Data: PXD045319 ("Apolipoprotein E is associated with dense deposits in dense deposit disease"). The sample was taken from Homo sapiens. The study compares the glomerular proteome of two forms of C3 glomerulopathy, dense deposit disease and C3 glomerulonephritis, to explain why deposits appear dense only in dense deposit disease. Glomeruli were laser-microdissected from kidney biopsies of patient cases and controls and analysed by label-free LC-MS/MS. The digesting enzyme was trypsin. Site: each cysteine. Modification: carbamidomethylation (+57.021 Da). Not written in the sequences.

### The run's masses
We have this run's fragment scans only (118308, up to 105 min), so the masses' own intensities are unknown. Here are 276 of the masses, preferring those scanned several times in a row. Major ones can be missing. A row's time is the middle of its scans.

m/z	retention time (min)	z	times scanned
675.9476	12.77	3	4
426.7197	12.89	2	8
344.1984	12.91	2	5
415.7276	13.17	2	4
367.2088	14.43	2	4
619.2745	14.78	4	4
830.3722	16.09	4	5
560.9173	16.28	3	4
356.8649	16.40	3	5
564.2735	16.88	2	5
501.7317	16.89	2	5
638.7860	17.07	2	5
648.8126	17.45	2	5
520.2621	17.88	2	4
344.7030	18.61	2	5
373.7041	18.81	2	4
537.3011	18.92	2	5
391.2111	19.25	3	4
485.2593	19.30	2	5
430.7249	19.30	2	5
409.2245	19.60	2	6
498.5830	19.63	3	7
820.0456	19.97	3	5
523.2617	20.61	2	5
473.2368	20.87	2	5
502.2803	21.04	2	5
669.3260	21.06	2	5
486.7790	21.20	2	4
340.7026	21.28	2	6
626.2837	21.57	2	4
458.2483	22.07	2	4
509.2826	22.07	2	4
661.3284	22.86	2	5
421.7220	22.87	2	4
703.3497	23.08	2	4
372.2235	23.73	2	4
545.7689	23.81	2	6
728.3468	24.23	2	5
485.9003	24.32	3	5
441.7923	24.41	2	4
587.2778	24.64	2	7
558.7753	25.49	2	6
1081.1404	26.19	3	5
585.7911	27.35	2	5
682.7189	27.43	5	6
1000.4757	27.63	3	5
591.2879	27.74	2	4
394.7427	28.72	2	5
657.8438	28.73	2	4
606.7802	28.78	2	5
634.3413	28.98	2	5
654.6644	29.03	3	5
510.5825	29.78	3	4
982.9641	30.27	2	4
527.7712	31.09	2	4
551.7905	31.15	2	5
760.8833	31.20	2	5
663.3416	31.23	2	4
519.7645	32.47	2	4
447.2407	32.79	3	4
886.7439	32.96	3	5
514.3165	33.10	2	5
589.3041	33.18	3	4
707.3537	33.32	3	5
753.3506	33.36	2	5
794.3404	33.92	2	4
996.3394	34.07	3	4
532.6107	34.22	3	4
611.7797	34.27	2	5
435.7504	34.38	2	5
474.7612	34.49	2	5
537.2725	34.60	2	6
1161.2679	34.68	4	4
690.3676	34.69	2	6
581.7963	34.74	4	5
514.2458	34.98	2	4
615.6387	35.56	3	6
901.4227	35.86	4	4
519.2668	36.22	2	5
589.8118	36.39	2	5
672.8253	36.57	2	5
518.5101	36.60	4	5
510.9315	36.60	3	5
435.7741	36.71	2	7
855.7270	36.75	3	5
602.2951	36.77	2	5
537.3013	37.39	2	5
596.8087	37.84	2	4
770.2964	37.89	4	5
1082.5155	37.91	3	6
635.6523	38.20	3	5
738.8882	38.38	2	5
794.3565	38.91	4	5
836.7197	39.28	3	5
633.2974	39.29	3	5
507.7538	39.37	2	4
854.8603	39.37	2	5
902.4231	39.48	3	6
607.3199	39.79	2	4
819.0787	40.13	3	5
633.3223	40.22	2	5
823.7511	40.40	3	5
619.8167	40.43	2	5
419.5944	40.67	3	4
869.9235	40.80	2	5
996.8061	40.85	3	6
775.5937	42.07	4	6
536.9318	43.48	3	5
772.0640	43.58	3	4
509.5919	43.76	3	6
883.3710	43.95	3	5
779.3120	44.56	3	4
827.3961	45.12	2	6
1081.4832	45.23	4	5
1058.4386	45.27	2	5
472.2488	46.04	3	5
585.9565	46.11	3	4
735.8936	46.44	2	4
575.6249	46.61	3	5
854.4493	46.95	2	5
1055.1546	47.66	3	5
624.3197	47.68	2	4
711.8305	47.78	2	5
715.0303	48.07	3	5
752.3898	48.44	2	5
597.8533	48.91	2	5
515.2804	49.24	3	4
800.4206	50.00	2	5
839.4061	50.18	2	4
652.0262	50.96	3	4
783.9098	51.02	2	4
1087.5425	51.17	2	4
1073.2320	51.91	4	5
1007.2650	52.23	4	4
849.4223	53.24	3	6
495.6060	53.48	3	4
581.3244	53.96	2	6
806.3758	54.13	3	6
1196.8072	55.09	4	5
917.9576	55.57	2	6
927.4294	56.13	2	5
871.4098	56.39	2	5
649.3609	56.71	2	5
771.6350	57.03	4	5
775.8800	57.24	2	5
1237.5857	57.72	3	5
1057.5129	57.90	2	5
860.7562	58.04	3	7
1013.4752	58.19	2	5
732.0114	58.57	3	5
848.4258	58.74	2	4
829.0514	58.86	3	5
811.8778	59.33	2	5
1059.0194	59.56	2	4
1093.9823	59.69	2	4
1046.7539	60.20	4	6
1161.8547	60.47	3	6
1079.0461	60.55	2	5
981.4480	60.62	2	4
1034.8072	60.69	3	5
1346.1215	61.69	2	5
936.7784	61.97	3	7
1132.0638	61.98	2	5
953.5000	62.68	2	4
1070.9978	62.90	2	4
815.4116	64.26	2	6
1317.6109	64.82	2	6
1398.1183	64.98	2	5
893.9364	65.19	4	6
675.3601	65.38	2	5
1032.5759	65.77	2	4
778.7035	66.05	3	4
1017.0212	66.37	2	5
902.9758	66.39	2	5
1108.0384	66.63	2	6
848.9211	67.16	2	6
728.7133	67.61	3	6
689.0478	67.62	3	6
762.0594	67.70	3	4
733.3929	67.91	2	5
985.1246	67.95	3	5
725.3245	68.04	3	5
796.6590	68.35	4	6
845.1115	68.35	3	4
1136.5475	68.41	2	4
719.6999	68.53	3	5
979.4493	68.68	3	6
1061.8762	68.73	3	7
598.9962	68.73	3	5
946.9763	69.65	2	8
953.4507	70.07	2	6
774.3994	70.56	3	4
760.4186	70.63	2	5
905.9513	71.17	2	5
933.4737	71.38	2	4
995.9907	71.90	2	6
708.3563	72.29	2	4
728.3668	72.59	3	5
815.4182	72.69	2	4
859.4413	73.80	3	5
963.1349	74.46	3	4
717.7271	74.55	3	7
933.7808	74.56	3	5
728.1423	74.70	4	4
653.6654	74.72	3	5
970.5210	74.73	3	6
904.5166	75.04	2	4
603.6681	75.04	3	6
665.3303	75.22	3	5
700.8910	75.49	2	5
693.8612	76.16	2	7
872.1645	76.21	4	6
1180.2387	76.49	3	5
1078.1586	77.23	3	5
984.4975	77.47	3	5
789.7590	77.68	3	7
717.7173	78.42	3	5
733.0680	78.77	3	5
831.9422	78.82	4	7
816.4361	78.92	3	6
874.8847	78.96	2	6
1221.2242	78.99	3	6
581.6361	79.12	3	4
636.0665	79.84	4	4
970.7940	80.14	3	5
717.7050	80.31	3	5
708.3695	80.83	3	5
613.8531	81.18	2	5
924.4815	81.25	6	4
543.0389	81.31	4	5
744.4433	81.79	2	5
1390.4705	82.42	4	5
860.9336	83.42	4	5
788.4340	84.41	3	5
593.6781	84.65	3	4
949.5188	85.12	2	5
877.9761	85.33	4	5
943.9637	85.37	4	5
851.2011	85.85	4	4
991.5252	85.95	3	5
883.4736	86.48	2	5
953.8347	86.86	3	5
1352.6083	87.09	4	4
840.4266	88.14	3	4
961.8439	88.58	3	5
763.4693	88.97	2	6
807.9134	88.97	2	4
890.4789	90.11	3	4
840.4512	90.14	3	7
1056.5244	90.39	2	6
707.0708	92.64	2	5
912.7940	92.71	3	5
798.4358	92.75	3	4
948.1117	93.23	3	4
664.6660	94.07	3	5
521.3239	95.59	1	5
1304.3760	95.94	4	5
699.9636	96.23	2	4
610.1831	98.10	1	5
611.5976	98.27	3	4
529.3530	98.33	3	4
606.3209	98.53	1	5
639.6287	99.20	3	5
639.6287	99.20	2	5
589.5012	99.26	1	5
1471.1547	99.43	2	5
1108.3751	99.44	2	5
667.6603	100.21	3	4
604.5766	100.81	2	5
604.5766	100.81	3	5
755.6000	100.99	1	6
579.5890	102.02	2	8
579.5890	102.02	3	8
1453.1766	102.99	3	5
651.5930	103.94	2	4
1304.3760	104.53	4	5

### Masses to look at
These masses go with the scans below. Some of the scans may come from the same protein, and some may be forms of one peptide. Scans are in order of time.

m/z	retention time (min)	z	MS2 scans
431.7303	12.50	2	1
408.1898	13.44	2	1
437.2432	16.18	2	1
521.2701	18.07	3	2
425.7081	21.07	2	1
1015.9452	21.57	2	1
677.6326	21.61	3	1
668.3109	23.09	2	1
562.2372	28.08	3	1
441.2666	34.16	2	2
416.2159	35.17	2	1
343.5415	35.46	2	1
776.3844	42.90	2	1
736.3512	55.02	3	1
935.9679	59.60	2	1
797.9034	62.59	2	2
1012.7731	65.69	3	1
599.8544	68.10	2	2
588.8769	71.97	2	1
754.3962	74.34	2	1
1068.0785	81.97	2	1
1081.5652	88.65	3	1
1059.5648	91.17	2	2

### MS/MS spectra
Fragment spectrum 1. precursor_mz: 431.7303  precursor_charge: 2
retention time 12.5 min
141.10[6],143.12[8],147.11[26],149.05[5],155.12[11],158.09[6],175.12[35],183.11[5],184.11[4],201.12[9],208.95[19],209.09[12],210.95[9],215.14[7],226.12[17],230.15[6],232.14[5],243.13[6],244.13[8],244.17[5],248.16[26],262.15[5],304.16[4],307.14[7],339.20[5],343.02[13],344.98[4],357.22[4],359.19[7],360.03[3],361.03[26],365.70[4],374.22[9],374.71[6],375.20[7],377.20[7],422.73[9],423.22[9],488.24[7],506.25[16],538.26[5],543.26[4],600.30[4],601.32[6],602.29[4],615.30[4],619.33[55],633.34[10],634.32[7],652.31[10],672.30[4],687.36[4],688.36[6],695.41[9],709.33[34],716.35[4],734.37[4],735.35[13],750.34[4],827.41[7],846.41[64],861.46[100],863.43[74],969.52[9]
Rank 1: DKLEETK
Chance of being right: 99%
Peak assignments:
- y1, 147.11
- b2-H2O, 226.12
- y2-H2O, 230.15
- b2, 244.13
- y2, 248.16
- b3-H2O, 339.20
- b3, 357.22
- y3-H2O, 359.19
- y6-NH3^2, 365.70
- y6^2, 374.22
- y3, 377.20
- prec-H2O^2, 422.73
- prec-NH3^2, 423.22
- y4-H2O, 488.24
- y4, 506.25
- y5-H2O, 601.32
- b5, 615.30
- y5, 619.33
- b6, 716.35

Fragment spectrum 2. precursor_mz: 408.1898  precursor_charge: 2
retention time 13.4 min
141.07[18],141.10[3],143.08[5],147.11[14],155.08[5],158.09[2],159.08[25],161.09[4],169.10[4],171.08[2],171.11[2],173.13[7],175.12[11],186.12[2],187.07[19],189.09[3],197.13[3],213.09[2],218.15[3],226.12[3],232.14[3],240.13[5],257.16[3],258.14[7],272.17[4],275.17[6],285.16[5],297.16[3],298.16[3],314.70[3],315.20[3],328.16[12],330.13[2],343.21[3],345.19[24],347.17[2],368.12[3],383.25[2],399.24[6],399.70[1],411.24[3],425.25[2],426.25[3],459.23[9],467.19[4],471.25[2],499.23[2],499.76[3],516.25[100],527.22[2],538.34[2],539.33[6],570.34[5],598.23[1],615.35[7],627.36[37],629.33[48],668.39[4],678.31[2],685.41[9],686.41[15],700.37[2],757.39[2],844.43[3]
Rank 1: HDDVMAK
Chance of being right: 90%
Peak assignments:
- y1, 147.11
- y2, 218.15
- b3, 368.12
- b4, 467.19
- b5, 598.23
- y6, 678.31
Apparently also in the isolation window: GPAGPSGPAGKDGR (3+, m/z 408.54): b2 155.08, y1 175.12, b3 226.12, y2 232.14, y3 347.17, y7 700.37, y8 757.39, y9 844.43

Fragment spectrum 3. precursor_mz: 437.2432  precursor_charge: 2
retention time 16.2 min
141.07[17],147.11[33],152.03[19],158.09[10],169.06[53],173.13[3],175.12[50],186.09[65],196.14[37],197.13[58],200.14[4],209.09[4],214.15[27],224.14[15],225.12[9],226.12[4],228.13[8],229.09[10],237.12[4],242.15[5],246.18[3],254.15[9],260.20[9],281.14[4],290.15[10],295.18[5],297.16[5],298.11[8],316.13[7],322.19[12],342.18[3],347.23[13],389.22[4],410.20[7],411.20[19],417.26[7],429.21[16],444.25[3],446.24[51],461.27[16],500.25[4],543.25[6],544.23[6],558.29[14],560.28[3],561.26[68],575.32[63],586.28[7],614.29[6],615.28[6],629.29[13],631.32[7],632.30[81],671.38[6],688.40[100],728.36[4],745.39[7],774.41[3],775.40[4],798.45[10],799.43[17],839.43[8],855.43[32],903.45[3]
Rank 1: GQINNSIK
Chance of being right: 99%
Peak assignments:
- y1, 147.11
- a2, 158.09
- b2-NH3, 169.06
- b2, 186.09
- y2, 260.20
- internal NNS-H2O, 298.11
- internal NNS, 316.13
- internal INN, 342.18
- y3, 347.23
- internal INNS, 429.21
- y4-NH3, 444.25
- y4, 461.27
- y5-NH3, 558.29
- y5, 575.32
- b6, 614.29
- y6-NH3, 671.38
- y6, 688.40
- y7-H2O, 798.45
- y7-NH3, 799.43

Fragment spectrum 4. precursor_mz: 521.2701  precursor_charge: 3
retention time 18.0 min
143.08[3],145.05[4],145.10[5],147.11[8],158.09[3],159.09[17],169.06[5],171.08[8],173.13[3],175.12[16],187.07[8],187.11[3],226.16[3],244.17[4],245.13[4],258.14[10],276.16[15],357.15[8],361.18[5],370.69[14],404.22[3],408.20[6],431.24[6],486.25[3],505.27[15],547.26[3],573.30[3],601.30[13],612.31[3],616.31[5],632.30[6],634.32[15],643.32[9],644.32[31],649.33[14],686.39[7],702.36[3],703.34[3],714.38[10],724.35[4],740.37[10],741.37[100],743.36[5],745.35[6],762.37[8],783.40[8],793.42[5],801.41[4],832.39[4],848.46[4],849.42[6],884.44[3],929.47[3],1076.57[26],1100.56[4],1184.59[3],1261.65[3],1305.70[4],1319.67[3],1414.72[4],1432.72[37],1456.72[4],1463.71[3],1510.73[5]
Rank 1: none found

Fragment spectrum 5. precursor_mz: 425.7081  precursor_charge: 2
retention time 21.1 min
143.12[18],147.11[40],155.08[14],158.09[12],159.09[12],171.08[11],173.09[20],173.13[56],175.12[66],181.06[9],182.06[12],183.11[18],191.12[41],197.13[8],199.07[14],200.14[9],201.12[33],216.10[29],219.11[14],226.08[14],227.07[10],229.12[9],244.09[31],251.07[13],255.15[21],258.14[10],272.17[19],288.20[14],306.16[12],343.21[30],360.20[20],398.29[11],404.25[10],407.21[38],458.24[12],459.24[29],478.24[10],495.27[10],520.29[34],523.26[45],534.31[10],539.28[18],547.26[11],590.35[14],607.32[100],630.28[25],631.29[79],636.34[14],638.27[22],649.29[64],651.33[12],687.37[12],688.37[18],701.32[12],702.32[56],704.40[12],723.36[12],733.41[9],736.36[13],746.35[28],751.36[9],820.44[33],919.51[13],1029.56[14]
Rank 1: NESLTMR
Chance of being right: 99%
Peak assignments:
- y1-NH3, 158.09
- y1, 175.12
- a2, 216.10
- b2-H2O, 226.08
- b2-NH3, 227.07
- b2, 244.09
- y2, 306.16
- y3, 407.21
- y4, 520.29
- y5, 607.32
- y6, 736.36

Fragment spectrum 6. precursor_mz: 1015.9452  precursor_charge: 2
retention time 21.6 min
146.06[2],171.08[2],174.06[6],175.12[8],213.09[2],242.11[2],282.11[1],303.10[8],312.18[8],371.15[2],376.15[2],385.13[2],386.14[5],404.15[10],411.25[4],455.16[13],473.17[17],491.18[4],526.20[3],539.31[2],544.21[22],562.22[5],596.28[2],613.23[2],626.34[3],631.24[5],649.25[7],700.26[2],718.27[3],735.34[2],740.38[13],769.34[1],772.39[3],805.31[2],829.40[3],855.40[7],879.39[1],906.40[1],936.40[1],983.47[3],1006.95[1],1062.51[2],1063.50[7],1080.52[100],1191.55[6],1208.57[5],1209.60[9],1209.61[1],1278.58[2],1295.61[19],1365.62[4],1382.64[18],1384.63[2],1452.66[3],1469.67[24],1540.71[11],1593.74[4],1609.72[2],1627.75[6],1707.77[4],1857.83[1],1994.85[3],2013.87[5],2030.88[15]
Rank 1: [Acetyl]-METSASSSQPQDNSQVHR
Chance of being right: 99%
Peak assignments:
- a1, 146.06
- b1, 174.06
- y1, 175.12
- b2, 303.10
- y2, 312.18
- a3, 376.15
- b3-H2O, 386.14
- b3, 404.15
- y3, 411.25
- b4-H2O, 473.17
- b4, 491.18
- y4, 539.31
- b5-H2O, 544.21
- b5, 562.22
- y10-NH3^2, 596.28
- y5, 626.34
- b6-H2O, 631.24
- b6, 649.25
- b7-H2O, 718.27
- y13^2, 735.34
- y6, 740.38
- b8-H2O, 805.31
- y7, 855.40
- y8, 983.47
- y9-H2O, 1062.51
- y9-NH3, 1063.50
- y9, 1080.52
- y10-NH3, 1191.55
- y10, 1208.57
- y11-NH3, 1278.58
- y11, 1295.61
- y12-NH3, 1365.62
- y12, 1382.64
- y13-NH3, 1452.66
- y13, 1469.67
- y14, 1540.71
- y15-H2O, 1609.72
- y15, 1627.75
- y17, 1857.83
- prec, 2030.88

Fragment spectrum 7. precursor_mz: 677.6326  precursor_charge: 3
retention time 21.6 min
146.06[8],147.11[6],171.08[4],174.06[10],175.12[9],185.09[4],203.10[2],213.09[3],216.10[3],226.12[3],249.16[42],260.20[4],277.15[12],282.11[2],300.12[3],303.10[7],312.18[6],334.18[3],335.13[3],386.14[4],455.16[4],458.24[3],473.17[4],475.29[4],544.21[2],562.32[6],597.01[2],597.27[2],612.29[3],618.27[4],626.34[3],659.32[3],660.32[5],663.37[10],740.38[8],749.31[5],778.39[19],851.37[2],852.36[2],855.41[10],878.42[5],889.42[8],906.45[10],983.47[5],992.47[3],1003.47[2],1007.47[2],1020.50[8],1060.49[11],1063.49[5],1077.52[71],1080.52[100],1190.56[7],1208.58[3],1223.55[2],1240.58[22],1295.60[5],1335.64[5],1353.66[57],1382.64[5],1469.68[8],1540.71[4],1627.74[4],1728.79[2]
The same neutral mass as scan 6, in a different charge state and at about the same time. Recurring here: scan 6's y8, y9, y10, y11, y12, y13, y14 and y15.
Rank 1: [Acetyl]-METSASSSQPQDNSQVHR
Chance of being right: 99%
Peak assignments:
- a1, 146.06
- b1, 174.06
- y1, 175.12
- b2, 303.10
- y2, 312.18
- b3-H2O, 386.14
- b4-H2O, 473.17
- b5-H2O, 544.21
- y5, 626.34
- y6, 740.38
- y7, 855.41
- y8, 983.47
- y9-NH3, 1063.49
- y9, 1080.52
- y10-H2O, 1190.56
- y10, 1208.58
- y11, 1295.60
- y12, 1382.64
- y13, 1469.68
- y14, 1540.71
- y15, 1627.74
- y16, 1728.79
Apparently also in the isolation window: IYGNQDTSSQLK (2+, m/z 677.34): y1 147.11, y2 260.20, b2 277.15, b3 334.18, y4 475.29, y5 562.32, y6 663.37, y7 778.39, y8 906.45, y9 1020.50, y10 1077.52, y11 1240.58

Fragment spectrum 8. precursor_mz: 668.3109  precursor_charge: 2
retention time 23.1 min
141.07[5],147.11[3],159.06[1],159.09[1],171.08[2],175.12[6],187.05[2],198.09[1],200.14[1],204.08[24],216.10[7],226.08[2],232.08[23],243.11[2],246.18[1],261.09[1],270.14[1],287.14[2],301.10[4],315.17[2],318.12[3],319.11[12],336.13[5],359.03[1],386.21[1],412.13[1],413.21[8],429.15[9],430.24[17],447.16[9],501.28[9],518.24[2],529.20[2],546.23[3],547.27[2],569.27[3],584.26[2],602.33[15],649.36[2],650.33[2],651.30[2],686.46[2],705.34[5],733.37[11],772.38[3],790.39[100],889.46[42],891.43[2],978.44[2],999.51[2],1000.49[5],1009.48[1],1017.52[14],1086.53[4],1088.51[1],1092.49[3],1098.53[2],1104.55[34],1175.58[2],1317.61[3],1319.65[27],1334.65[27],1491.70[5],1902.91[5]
Rank 1: CASQVGMTAPGTR
Chance of being right: 99%
Peak assignments:
- y1, 175.12
- internal SQ-H2O, 198.09
- a2, 204.08
- internal SQ, 216.10
- b2, 232.08
- internal TAP, 270.14
- internal ASQ, 287.14
- b3-H2O, 301.10
- internal SQV, 315.17
- b3, 319.11
- internal ASQV, 386.21
- y4-NH3, 413.21
- b4-H2O, 429.15
- y4, 430.24
- b4, 447.16
- a5, 518.24
- b5-NH3, 529.20
- b5, 546.23
- y6, 602.33
- y7, 733.37
- y8-H2O, 772.38
- y8, 790.39
- y9, 889.46
- y10-H2O, 999.51
- y10-NH3, 1000.49
- y10, 1017.52
- y11-H2O, 1086.53
- y11, 1104.55
- y12, 1175.58

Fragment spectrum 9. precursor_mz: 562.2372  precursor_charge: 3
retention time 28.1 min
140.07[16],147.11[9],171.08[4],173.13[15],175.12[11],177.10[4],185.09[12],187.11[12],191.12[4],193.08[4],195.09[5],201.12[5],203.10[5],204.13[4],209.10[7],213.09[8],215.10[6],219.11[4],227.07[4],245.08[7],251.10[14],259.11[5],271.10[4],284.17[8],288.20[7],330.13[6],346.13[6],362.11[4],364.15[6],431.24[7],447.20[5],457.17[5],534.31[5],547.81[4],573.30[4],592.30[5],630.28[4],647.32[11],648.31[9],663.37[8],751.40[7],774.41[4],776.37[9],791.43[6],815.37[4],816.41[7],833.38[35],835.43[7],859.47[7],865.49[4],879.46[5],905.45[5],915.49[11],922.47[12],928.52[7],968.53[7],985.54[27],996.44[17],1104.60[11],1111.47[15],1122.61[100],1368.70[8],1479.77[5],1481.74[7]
Rank 1: ETEDVDYGETDFHK
Chance of being right: 99%
Peak assignments:
- y1, 147.11
- a2, 203.10
- b2-H2O, 213.09
- y2, 284.17
- y3, 431.24
- y5, 647.32
- y7-H2O, 815.37
- y7, 833.38
- y8, 996.44
- y9, 1111.47

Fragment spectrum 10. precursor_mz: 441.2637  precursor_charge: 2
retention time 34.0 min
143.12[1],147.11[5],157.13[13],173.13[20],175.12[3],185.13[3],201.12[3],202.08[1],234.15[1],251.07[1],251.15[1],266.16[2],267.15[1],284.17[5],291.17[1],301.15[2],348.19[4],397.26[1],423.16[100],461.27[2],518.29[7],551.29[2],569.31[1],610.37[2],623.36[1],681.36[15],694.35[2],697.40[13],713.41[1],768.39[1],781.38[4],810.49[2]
Rank 1: ALSNVIHK
Chance of being right: 99%
Peak assignments:
- y1, 147.11
- a2, 157.13
- b2, 185.13
- y2-H2O, 266.16
- y2, 284.17
- internal SNV, 301.15
- y3, 397.26
- y5, 610.37
- y6, 697.40
- y7, 810.49

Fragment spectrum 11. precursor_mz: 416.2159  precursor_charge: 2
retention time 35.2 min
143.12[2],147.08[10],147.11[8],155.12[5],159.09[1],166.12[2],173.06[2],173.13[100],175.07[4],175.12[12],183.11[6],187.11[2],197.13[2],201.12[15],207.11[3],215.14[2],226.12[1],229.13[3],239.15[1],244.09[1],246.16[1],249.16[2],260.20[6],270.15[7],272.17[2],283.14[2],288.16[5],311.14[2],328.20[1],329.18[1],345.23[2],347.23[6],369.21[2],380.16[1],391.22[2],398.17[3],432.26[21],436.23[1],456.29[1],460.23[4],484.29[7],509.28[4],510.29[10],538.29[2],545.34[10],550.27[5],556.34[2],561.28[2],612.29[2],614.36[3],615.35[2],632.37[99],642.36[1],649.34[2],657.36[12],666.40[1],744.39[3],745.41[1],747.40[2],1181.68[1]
Rank 1: SSFYSLK
Chance of being right: 90%
Peak assignments:
- a2, 147.08
- y1, 147.11
- b2, 175.07
- y2, 260.20
- y5^2, 329.18
- y3, 347.23
- y4, 510.29
- y5, 657.36
- y6, 744.39

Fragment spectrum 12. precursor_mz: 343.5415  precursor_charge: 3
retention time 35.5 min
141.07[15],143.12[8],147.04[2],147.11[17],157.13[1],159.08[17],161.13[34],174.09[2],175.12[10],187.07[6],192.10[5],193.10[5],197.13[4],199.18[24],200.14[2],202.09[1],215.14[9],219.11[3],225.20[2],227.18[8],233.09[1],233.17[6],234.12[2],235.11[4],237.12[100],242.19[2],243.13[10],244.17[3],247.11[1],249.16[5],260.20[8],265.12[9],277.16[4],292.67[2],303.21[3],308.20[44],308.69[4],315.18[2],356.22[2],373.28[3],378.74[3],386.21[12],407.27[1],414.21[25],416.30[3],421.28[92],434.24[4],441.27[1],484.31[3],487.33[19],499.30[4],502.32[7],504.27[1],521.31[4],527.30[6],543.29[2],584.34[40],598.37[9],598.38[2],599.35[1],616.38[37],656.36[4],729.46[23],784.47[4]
Rank 1: GELLEAIKR
Chance of being right: 99%
Peak assignments:
- a2, 159.08
- y1, 175.12
- b2, 187.07
- y3-NH3^2, 200.14
- y4^2, 244.17
- y2, 303.21
- y5^2, 308.69
- y3, 416.30
- y4, 487.33
- y5-H2O, 598.37
- y5-NH3, 599.35
- y5, 616.38
- y6, 729.46

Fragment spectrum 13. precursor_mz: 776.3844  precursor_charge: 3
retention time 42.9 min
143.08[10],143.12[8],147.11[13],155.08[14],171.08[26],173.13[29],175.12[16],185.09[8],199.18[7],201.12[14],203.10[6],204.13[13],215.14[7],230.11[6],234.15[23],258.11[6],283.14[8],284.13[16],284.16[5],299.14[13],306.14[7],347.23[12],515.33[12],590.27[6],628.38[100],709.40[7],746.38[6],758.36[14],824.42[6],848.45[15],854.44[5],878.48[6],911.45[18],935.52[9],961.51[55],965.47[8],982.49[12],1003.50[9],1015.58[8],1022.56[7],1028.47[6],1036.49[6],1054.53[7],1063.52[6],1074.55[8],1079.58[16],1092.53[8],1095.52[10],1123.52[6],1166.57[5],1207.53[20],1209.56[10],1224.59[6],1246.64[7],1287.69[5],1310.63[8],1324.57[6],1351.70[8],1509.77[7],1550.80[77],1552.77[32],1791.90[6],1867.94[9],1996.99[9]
Rank 1: none found

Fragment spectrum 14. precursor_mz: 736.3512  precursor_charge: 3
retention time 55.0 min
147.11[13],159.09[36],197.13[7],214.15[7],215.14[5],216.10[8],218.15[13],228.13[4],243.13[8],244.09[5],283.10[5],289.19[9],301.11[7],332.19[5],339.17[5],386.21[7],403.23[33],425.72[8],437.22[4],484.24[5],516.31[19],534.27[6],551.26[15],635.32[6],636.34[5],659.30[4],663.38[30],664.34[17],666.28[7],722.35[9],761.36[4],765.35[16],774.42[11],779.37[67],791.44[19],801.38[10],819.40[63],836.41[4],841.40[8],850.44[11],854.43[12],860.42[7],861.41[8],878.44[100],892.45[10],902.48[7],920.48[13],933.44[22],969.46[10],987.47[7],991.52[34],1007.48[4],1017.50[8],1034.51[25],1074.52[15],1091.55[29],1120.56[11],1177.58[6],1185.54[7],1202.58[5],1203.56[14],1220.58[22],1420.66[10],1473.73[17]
Rank 1: QLNSESLSQWTNPSTMANAK
Chance of being right: 99%
Peak assignments:
- y1, 147.11
- imm W, 159.09
- a2, 214.15
- y2, 218.15
- y3, 332.19
- b3-NH3, 339.17
- y4-NH3, 386.21
- y4, 403.23
- y5, 534.27
- y6, 635.32
- b6, 659.30
- y7, 722.35
- y8, 819.40
- b8-H2O, 841.40
- y9, 933.44
- b9-H2O, 969.46
- b9, 987.47

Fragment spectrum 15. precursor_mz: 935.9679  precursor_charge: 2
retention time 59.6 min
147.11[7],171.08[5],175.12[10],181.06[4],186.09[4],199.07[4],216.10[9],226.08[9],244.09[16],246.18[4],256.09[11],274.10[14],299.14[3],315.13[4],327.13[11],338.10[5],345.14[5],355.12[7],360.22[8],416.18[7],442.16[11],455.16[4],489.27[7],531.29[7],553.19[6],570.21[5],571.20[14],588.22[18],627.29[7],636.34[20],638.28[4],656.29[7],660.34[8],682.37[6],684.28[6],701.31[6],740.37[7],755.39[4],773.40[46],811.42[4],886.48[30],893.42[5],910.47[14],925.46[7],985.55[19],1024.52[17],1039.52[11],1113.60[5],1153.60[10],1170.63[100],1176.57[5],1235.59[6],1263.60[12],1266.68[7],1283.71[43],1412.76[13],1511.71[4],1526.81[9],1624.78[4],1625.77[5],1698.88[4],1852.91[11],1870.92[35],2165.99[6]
Rank 1: GDTANEIGQVLHFENVK
Chance of being right: 99%
Peak assignments:
- y1, 147.11
- internal AN, 186.09
- internal NE-CO, 216.10
- internal NE-H2O, 226.08
- internal NE, 244.09
- y2, 246.18
- b3-H2O, 256.09
- b3, 274.10
- internal ANE, 315.13
- b4-H2O, 327.13
- b4, 345.14
- y3, 360.22
- b5-NH3, 442.16
- y4, 489.27
- b6-H2O, 570.21
- b6-NH3, 571.20
- b6, 588.22
- y5, 636.34
- b7-NH3, 684.28
- b7, 701.31
- y6-H2O, 755.39
- y6, 773.40
- y7, 886.48
- y8, 985.55
- y9, 1113.60
- y10-NH3, 1153.60
- y10, 1170.63
- b12, 1235.59
- y11-NH3, 1266.68
- y11, 1283.71
- y12, 1412.76
- b14, 1511.71
- y13, 1526.81
- b15, 1625.77
- y15, 1698.88
- prec, 1870.92

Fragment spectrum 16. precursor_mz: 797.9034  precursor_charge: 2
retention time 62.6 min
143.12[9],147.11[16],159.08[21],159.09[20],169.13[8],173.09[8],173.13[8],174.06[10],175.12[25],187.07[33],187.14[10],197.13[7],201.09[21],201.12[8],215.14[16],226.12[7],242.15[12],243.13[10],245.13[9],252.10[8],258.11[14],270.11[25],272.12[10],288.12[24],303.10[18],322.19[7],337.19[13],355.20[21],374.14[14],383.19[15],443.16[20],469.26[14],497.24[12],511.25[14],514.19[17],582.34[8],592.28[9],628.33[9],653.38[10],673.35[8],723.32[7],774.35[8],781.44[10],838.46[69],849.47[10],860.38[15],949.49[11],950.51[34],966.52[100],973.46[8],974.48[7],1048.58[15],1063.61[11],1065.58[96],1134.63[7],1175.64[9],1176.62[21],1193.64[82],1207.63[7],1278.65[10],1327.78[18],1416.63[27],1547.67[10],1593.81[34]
Rank 1: [Acetyl]-MEASALTSSAVTSVAK
Chance of being right: 90%
Peak assignments:
- y1, 147.11
- b1, 174.06
- y2-NH3, 201.12
- b2, 303.10
- b3, 374.14
- b4-H2O, 443.16
- b5-H2O, 514.19
- y9, 849.47
- y10, 950.51
- y11, 1063.61
- y12, 1134.63
Apparently also in the isolation window: EGTIQVQGQALFFR (2+, m/z 797.42): y1 175.12, b2 187.07, b3 288.12, y2 322.19, y3 469.26, y4 582.34, b6 628.33, y5 653.38, y6 781.44, y7 838.46, y8 966.52, y9 1065.58, y10 1193.64

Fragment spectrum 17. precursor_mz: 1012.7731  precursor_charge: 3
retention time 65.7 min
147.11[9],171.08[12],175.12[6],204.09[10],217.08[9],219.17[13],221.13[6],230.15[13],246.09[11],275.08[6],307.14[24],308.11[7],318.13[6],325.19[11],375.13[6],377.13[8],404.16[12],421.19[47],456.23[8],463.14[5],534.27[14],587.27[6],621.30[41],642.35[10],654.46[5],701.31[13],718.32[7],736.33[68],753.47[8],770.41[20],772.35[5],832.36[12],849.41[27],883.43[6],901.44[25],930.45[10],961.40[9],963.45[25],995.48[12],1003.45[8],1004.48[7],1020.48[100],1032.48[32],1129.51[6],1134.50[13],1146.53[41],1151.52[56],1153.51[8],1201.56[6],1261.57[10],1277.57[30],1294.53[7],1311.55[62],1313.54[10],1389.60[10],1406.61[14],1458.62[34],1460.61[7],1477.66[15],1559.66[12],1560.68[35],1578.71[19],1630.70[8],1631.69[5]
Rank 1: TDTKPVQMMNMEATFCMGNIDSINCK
Chance of being right: 99%
Peak assignments:
- y1, 147.11
- b2, 217.08
- internal TK, 230.15
- internal MN, 246.09
- internal NC, 275.08
- y2, 307.14
- internal FC, 308.11
- b3, 318.13
- internal PVQ, 325.19
- internal NME, 375.13
- internal MMN, 377.13
- y3-NH3, 404.16
- y3, 421.19
- internal PVQM, 456.23
- internal CMGN, 463.14
- y4, 534.27
- internal PVQMM, 587.27
- y5, 621.30
- b6, 642.35
- internal PVQMMN, 701.31
- y6-H2O, 718.32
- y6, 736.33
- b7, 770.41
- y7, 849.41
- b8-H2O, 883.43
- b8, 901.44
- y8, 963.45
- y9-NH3, 1003.45
- y9, 1020.48
- b9, 1032.48
- b10-NH3, 1129.51
- y10-NH3, 1134.50
- b10, 1146.53
- y10, 1151.52
- b11, 1277.57
- y11-NH3, 1294.53
- y11, 1311.55
- b12, 1406.61
- y12, 1458.62
- b13-NH3, 1460.61
- b13, 1477.66
- y13, 1559.66
- b14-H2O, 1560.68
- b14, 1578.71
- y14, 1630.70

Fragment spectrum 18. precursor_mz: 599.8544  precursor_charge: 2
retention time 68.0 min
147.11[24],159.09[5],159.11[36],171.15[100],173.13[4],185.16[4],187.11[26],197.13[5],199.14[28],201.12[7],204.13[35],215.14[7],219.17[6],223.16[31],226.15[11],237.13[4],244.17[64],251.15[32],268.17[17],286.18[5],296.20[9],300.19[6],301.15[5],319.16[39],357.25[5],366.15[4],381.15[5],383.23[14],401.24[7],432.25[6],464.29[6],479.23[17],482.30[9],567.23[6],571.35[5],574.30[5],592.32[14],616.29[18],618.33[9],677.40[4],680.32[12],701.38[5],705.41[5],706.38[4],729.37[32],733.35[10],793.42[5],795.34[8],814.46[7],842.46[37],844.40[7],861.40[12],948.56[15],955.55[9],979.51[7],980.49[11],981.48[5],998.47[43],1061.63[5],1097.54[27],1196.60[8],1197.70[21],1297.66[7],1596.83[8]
Rank 1: HLSMFILLPK
Chance of being right: 99%
Peak assignments:
- y1, 147.11
- a2, 223.16
- y2-H2O, 226.15
- y2, 244.17
- b2, 251.15
- y3, 357.25
- internal SMF, 366.15
- b5, 616.29
- a6, 701.38
- b6, 729.37
- a7, 814.46
- b7, 842.46
- y8, 948.56
- b8, 955.55
- y9, 1061.63

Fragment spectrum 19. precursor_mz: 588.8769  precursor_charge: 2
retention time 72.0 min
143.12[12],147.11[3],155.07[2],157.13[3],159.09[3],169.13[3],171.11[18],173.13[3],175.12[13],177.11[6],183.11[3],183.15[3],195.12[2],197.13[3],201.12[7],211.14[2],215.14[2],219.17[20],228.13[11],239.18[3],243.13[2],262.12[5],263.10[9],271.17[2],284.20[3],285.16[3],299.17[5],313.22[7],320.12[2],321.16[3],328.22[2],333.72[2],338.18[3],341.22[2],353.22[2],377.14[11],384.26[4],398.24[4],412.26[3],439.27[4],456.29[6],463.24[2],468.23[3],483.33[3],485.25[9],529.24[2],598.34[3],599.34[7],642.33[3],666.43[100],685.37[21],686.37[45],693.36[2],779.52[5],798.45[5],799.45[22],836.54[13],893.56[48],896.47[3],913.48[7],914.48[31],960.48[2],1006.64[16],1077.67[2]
Rank 1: VALGGLPLPLAR
Chance of being right: 99%
Peak assignments:
- a2, 143.12
- b2, 171.11
- y1, 175.12
- internal LP-CO, 183.15
- internal LP, 211.14
- internal LGG, 228.13
- b3, 284.20
- internal ALGG, 299.17
- a4, 313.22
- y6^2, 333.72
- b4, 341.22
- b5, 398.24
- y4-NH3, 439.27
- y4, 456.29
- y6, 666.43
- y7, 779.52
- y8, 836.54
- y9, 893.56
- y10, 1006.64
- y11, 1077.67

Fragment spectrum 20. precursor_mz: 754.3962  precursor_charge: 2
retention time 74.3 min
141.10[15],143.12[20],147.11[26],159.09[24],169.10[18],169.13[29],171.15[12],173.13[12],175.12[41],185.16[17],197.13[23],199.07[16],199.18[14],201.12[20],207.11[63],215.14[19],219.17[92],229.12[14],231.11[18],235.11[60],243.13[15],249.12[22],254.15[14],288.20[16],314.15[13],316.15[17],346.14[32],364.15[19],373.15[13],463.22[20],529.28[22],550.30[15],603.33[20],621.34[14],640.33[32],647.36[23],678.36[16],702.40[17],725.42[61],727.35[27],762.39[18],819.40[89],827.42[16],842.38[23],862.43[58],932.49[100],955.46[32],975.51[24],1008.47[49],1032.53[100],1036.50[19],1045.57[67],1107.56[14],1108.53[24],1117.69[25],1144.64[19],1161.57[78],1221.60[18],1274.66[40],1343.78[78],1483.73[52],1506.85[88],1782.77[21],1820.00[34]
Rank 1: FSEVILGDVMEIR
Chance of being right: 99%
Peak assignments:
- y1, 175.12
- a2, 207.11
- b2, 235.11
- y2, 288.20
- b3-H2O, 346.14
- b3, 364.15
- b4, 463.22
- y5, 647.36
- y7, 819.40
- y8, 932.49
- y9, 1045.57
- y10, 1144.64

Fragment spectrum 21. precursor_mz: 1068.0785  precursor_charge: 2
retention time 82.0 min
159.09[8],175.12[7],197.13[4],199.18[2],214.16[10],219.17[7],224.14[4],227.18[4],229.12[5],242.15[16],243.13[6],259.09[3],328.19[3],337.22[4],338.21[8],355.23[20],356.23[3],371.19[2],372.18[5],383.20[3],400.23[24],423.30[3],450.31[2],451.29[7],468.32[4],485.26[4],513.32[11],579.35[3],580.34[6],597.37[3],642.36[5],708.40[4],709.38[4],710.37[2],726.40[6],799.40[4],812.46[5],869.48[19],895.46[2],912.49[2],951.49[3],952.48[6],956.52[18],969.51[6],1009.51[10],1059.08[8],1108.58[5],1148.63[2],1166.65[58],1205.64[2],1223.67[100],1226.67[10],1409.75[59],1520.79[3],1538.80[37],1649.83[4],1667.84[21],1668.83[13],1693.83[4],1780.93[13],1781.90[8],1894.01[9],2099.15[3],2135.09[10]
Rank 1: QLLLEEWGPLSGGLELPQR
Chance of being right: 99%
Peak assignments:
- imm W, 159.09
- y1, 175.12
- internal LL-CO, 199.18
- a2, 214.16
- b2-H2O, 224.14
- internal LL, 227.18
- b2, 242.15
- internal LE, 243.13
- internal EE, 259.09
- b3-H2O, 337.22
- b3-NH3, 338.21
- b3, 355.23
- internal LEE, 372.18
- y3-NH3, 383.20
- y3, 400.23
- b4-H2O, 450.31
- b4-NH3, 451.29
- b4, 468.32
- internal LLEE, 485.26
- y4, 513.32
- b5-H2O, 579.35
- b5-NH3, 580.34
- b5, 597.37
- y5, 642.36
- b6-H2O, 708.40
- b6-NH3, 709.38
- b6, 726.40
- y7, 812.46
- y8, 869.48
- b7-NH3, 895.46
- b7, 912.49
- b8-H2O, 951.49
- b8-NH3, 952.48
- y9, 956.52
- b8, 969.51
- prec-H2O^2, 1059.08
- y11, 1166.65
- y12, 1223.67
- y13, 1409.75
- y14-H2O, 1520.79
- y14, 1538.80
- y15-H2O, 1649.83
- y15, 1667.84
- y16, 1780.93
- y17, 1894.01

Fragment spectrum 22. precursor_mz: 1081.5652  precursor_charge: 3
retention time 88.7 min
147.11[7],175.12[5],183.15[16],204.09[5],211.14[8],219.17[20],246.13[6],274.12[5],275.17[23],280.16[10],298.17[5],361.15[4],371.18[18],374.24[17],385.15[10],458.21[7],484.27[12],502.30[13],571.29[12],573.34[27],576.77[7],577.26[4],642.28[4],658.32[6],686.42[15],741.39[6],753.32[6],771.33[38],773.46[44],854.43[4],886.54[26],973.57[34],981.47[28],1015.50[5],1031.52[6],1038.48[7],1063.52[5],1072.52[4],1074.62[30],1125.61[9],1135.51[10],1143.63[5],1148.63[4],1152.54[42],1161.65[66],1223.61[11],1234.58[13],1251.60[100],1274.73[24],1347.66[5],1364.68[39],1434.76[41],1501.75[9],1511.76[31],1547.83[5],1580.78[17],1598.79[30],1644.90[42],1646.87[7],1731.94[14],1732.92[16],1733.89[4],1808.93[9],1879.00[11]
Rank 1: [Gln->pyro-Glu]-QLCEKEPLGNVLFSPICLSTSLSLAQVGAK
Chance of being right: 99%
Peak assignments:
- y1, 147.11
- internal PL-CO, 183.15
- internal PL, 211.14
- internal LC-CO, 246.13
- internal LC, 274.12
- y3, 275.17
- internal SPI-H2O, 280.16
- internal SPI, 298.17
- internal CLS, 361.15
- internal PIC, 371.18
- y4, 374.24
- b3, 385.15
- internal SPIC, 458.21
- y5, 502.30
- internal PICLS, 571.29
- y6, 573.34
- b10^2, 576.77
- b5, 642.28
- y7, 686.42
- b6-H2O, 753.32
- b6, 771.33
- y8, 773.46
- y9, 886.54
- y10, 973.57
- b8, 981.47
- b9, 1038.48
- y11, 1074.62
- b10-NH3, 1135.51
- y12-H2O, 1143.63
- b10, 1152.54
- y12, 1161.65
- a11, 1223.61
- b11-NH3, 1234.58
- b11, 1251.60
- y13, 1274.73
- b12-NH3, 1347.66
- b12, 1364.68
- y14, 1434.76
- b13, 1511.76
- y15, 1547.83
- b14-H2O, 1580.78
- b14, 1598.79
- y16, 1644.90
- y17, 1731.94
- b16, 1808.93
- y18, 1879.00

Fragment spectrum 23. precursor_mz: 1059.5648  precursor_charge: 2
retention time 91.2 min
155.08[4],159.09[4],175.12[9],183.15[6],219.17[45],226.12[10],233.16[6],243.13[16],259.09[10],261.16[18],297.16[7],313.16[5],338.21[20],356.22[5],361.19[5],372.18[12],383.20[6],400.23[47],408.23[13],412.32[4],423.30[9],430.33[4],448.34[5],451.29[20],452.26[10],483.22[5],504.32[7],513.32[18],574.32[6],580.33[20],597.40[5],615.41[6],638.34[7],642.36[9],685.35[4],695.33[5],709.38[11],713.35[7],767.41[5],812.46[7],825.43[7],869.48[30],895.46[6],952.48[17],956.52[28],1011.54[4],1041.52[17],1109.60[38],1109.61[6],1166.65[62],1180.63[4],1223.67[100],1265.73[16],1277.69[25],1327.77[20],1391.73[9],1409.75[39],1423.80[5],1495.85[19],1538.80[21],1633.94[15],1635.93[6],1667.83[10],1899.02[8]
Compared with scan 21, this peptide measures about 17.03 Da lighter. The peaks in common include that scan's y7, y8, y9, y11, y12, y13, y14 and y15. Shifted by that mass: scan 21's b3 to 338.21, b4 to 451.29, b5 to 580.33, b6 to 709.38, b7 to 895.46.
Rank 1: [Gln->pyro-Glu]-QLLLEEWGPLSGGLELPQR
Chance of being right: 99%
Peak assignments:
- internal GP, 155.08
- imm W, 159.09
- y1, 175.12
- internal PQ, 226.12
- internal LE, 243.13
- internal EE, 259.09
- b3, 338.21
- internal LLE, 356.22
- internal LEE, 372.18
- y3-NH3, 383.20
- y3, 400.23
- a4, 423.30
- b4, 451.29
- y4, 513.32
- b5, 580.33
- y5, 642.36
- b6, 709.38
- y7, 812.46
- y8, 869.48
- b7, 895.46
- b8, 952.48
- y9, 956.52
- y11, 1166.65
- y12, 1223.67
- y13-H2O, 1391.73
- y13, 1409.75
- y14, 1538.80
- y15, 1667.83

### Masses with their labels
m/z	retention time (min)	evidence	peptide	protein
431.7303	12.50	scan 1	DKLEETK	SERPINB5
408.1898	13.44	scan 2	HDDVMAK	PSMD1
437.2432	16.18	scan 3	GQINNSIK	SERPINB5
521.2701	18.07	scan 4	unknown	-
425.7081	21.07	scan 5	NESLTMR	NUMA1
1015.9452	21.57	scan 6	[Acetyl]-METSASSSQPQDNSQVHR	TMEM40
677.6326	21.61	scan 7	[Acetyl]-METSASSSQPQDNSQVHR	TMEM40
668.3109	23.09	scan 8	CASQVGMTAPGTR	CNN2
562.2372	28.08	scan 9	ETEDVDYGETDFHK	TMEM40
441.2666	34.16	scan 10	ALSNVIHK	SERPINB5
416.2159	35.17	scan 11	SSFYSLK	SERPINB5
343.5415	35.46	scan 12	GELLEAIKR	SOD2
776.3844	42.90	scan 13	unknown	-
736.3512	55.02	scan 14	QLNSESLSQWTNPSTMANAK	SERPINB5
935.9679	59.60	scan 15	GDTANEIGQVLHFENVK	SERPINB5
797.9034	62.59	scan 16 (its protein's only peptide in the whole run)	[Acetyl]-MEASALTSSAVTSVAK	IFI27 (rests on one peptide)
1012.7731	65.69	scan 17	TDTKPVQMMNMEATFCMGNIDSINCK	SERPINB5
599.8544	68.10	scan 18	HLSMFILLPK	SERPINB5
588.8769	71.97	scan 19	VALGGLPLPLAR	CRB2
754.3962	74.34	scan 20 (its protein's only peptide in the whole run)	FSEVILGDVMEIR	ATP12A (rests on one peptide)
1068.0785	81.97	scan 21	QLLLEEWGPLSGGLELPQR	NCCRP1
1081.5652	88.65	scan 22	[Gln->pyro-Glu]-QLCEKEPLGNVLFSPICLSTSLSLAQVGAK	SERPINB5
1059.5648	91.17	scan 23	[Gln->pyro-Glu]-QLLLEEWGPLSGGLELPQR	NCCRP1

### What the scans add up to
- Scans 1, 3, 10, 11, 14, 15, 17, 18 and 22: 9 peptides of Serpin B5 (SERPINB5, P36952). These scans cover residues 18-64, 81-87, 123-137, 190-215, 225-234, 249-268 and 314-321 of its 375 residues.
- Scans 6, 7 and 9: 2 peptides of Transmembrane protein 40 (TMEM40, Q8WWA1). These scans cover residues 1-32 of its 233 residues.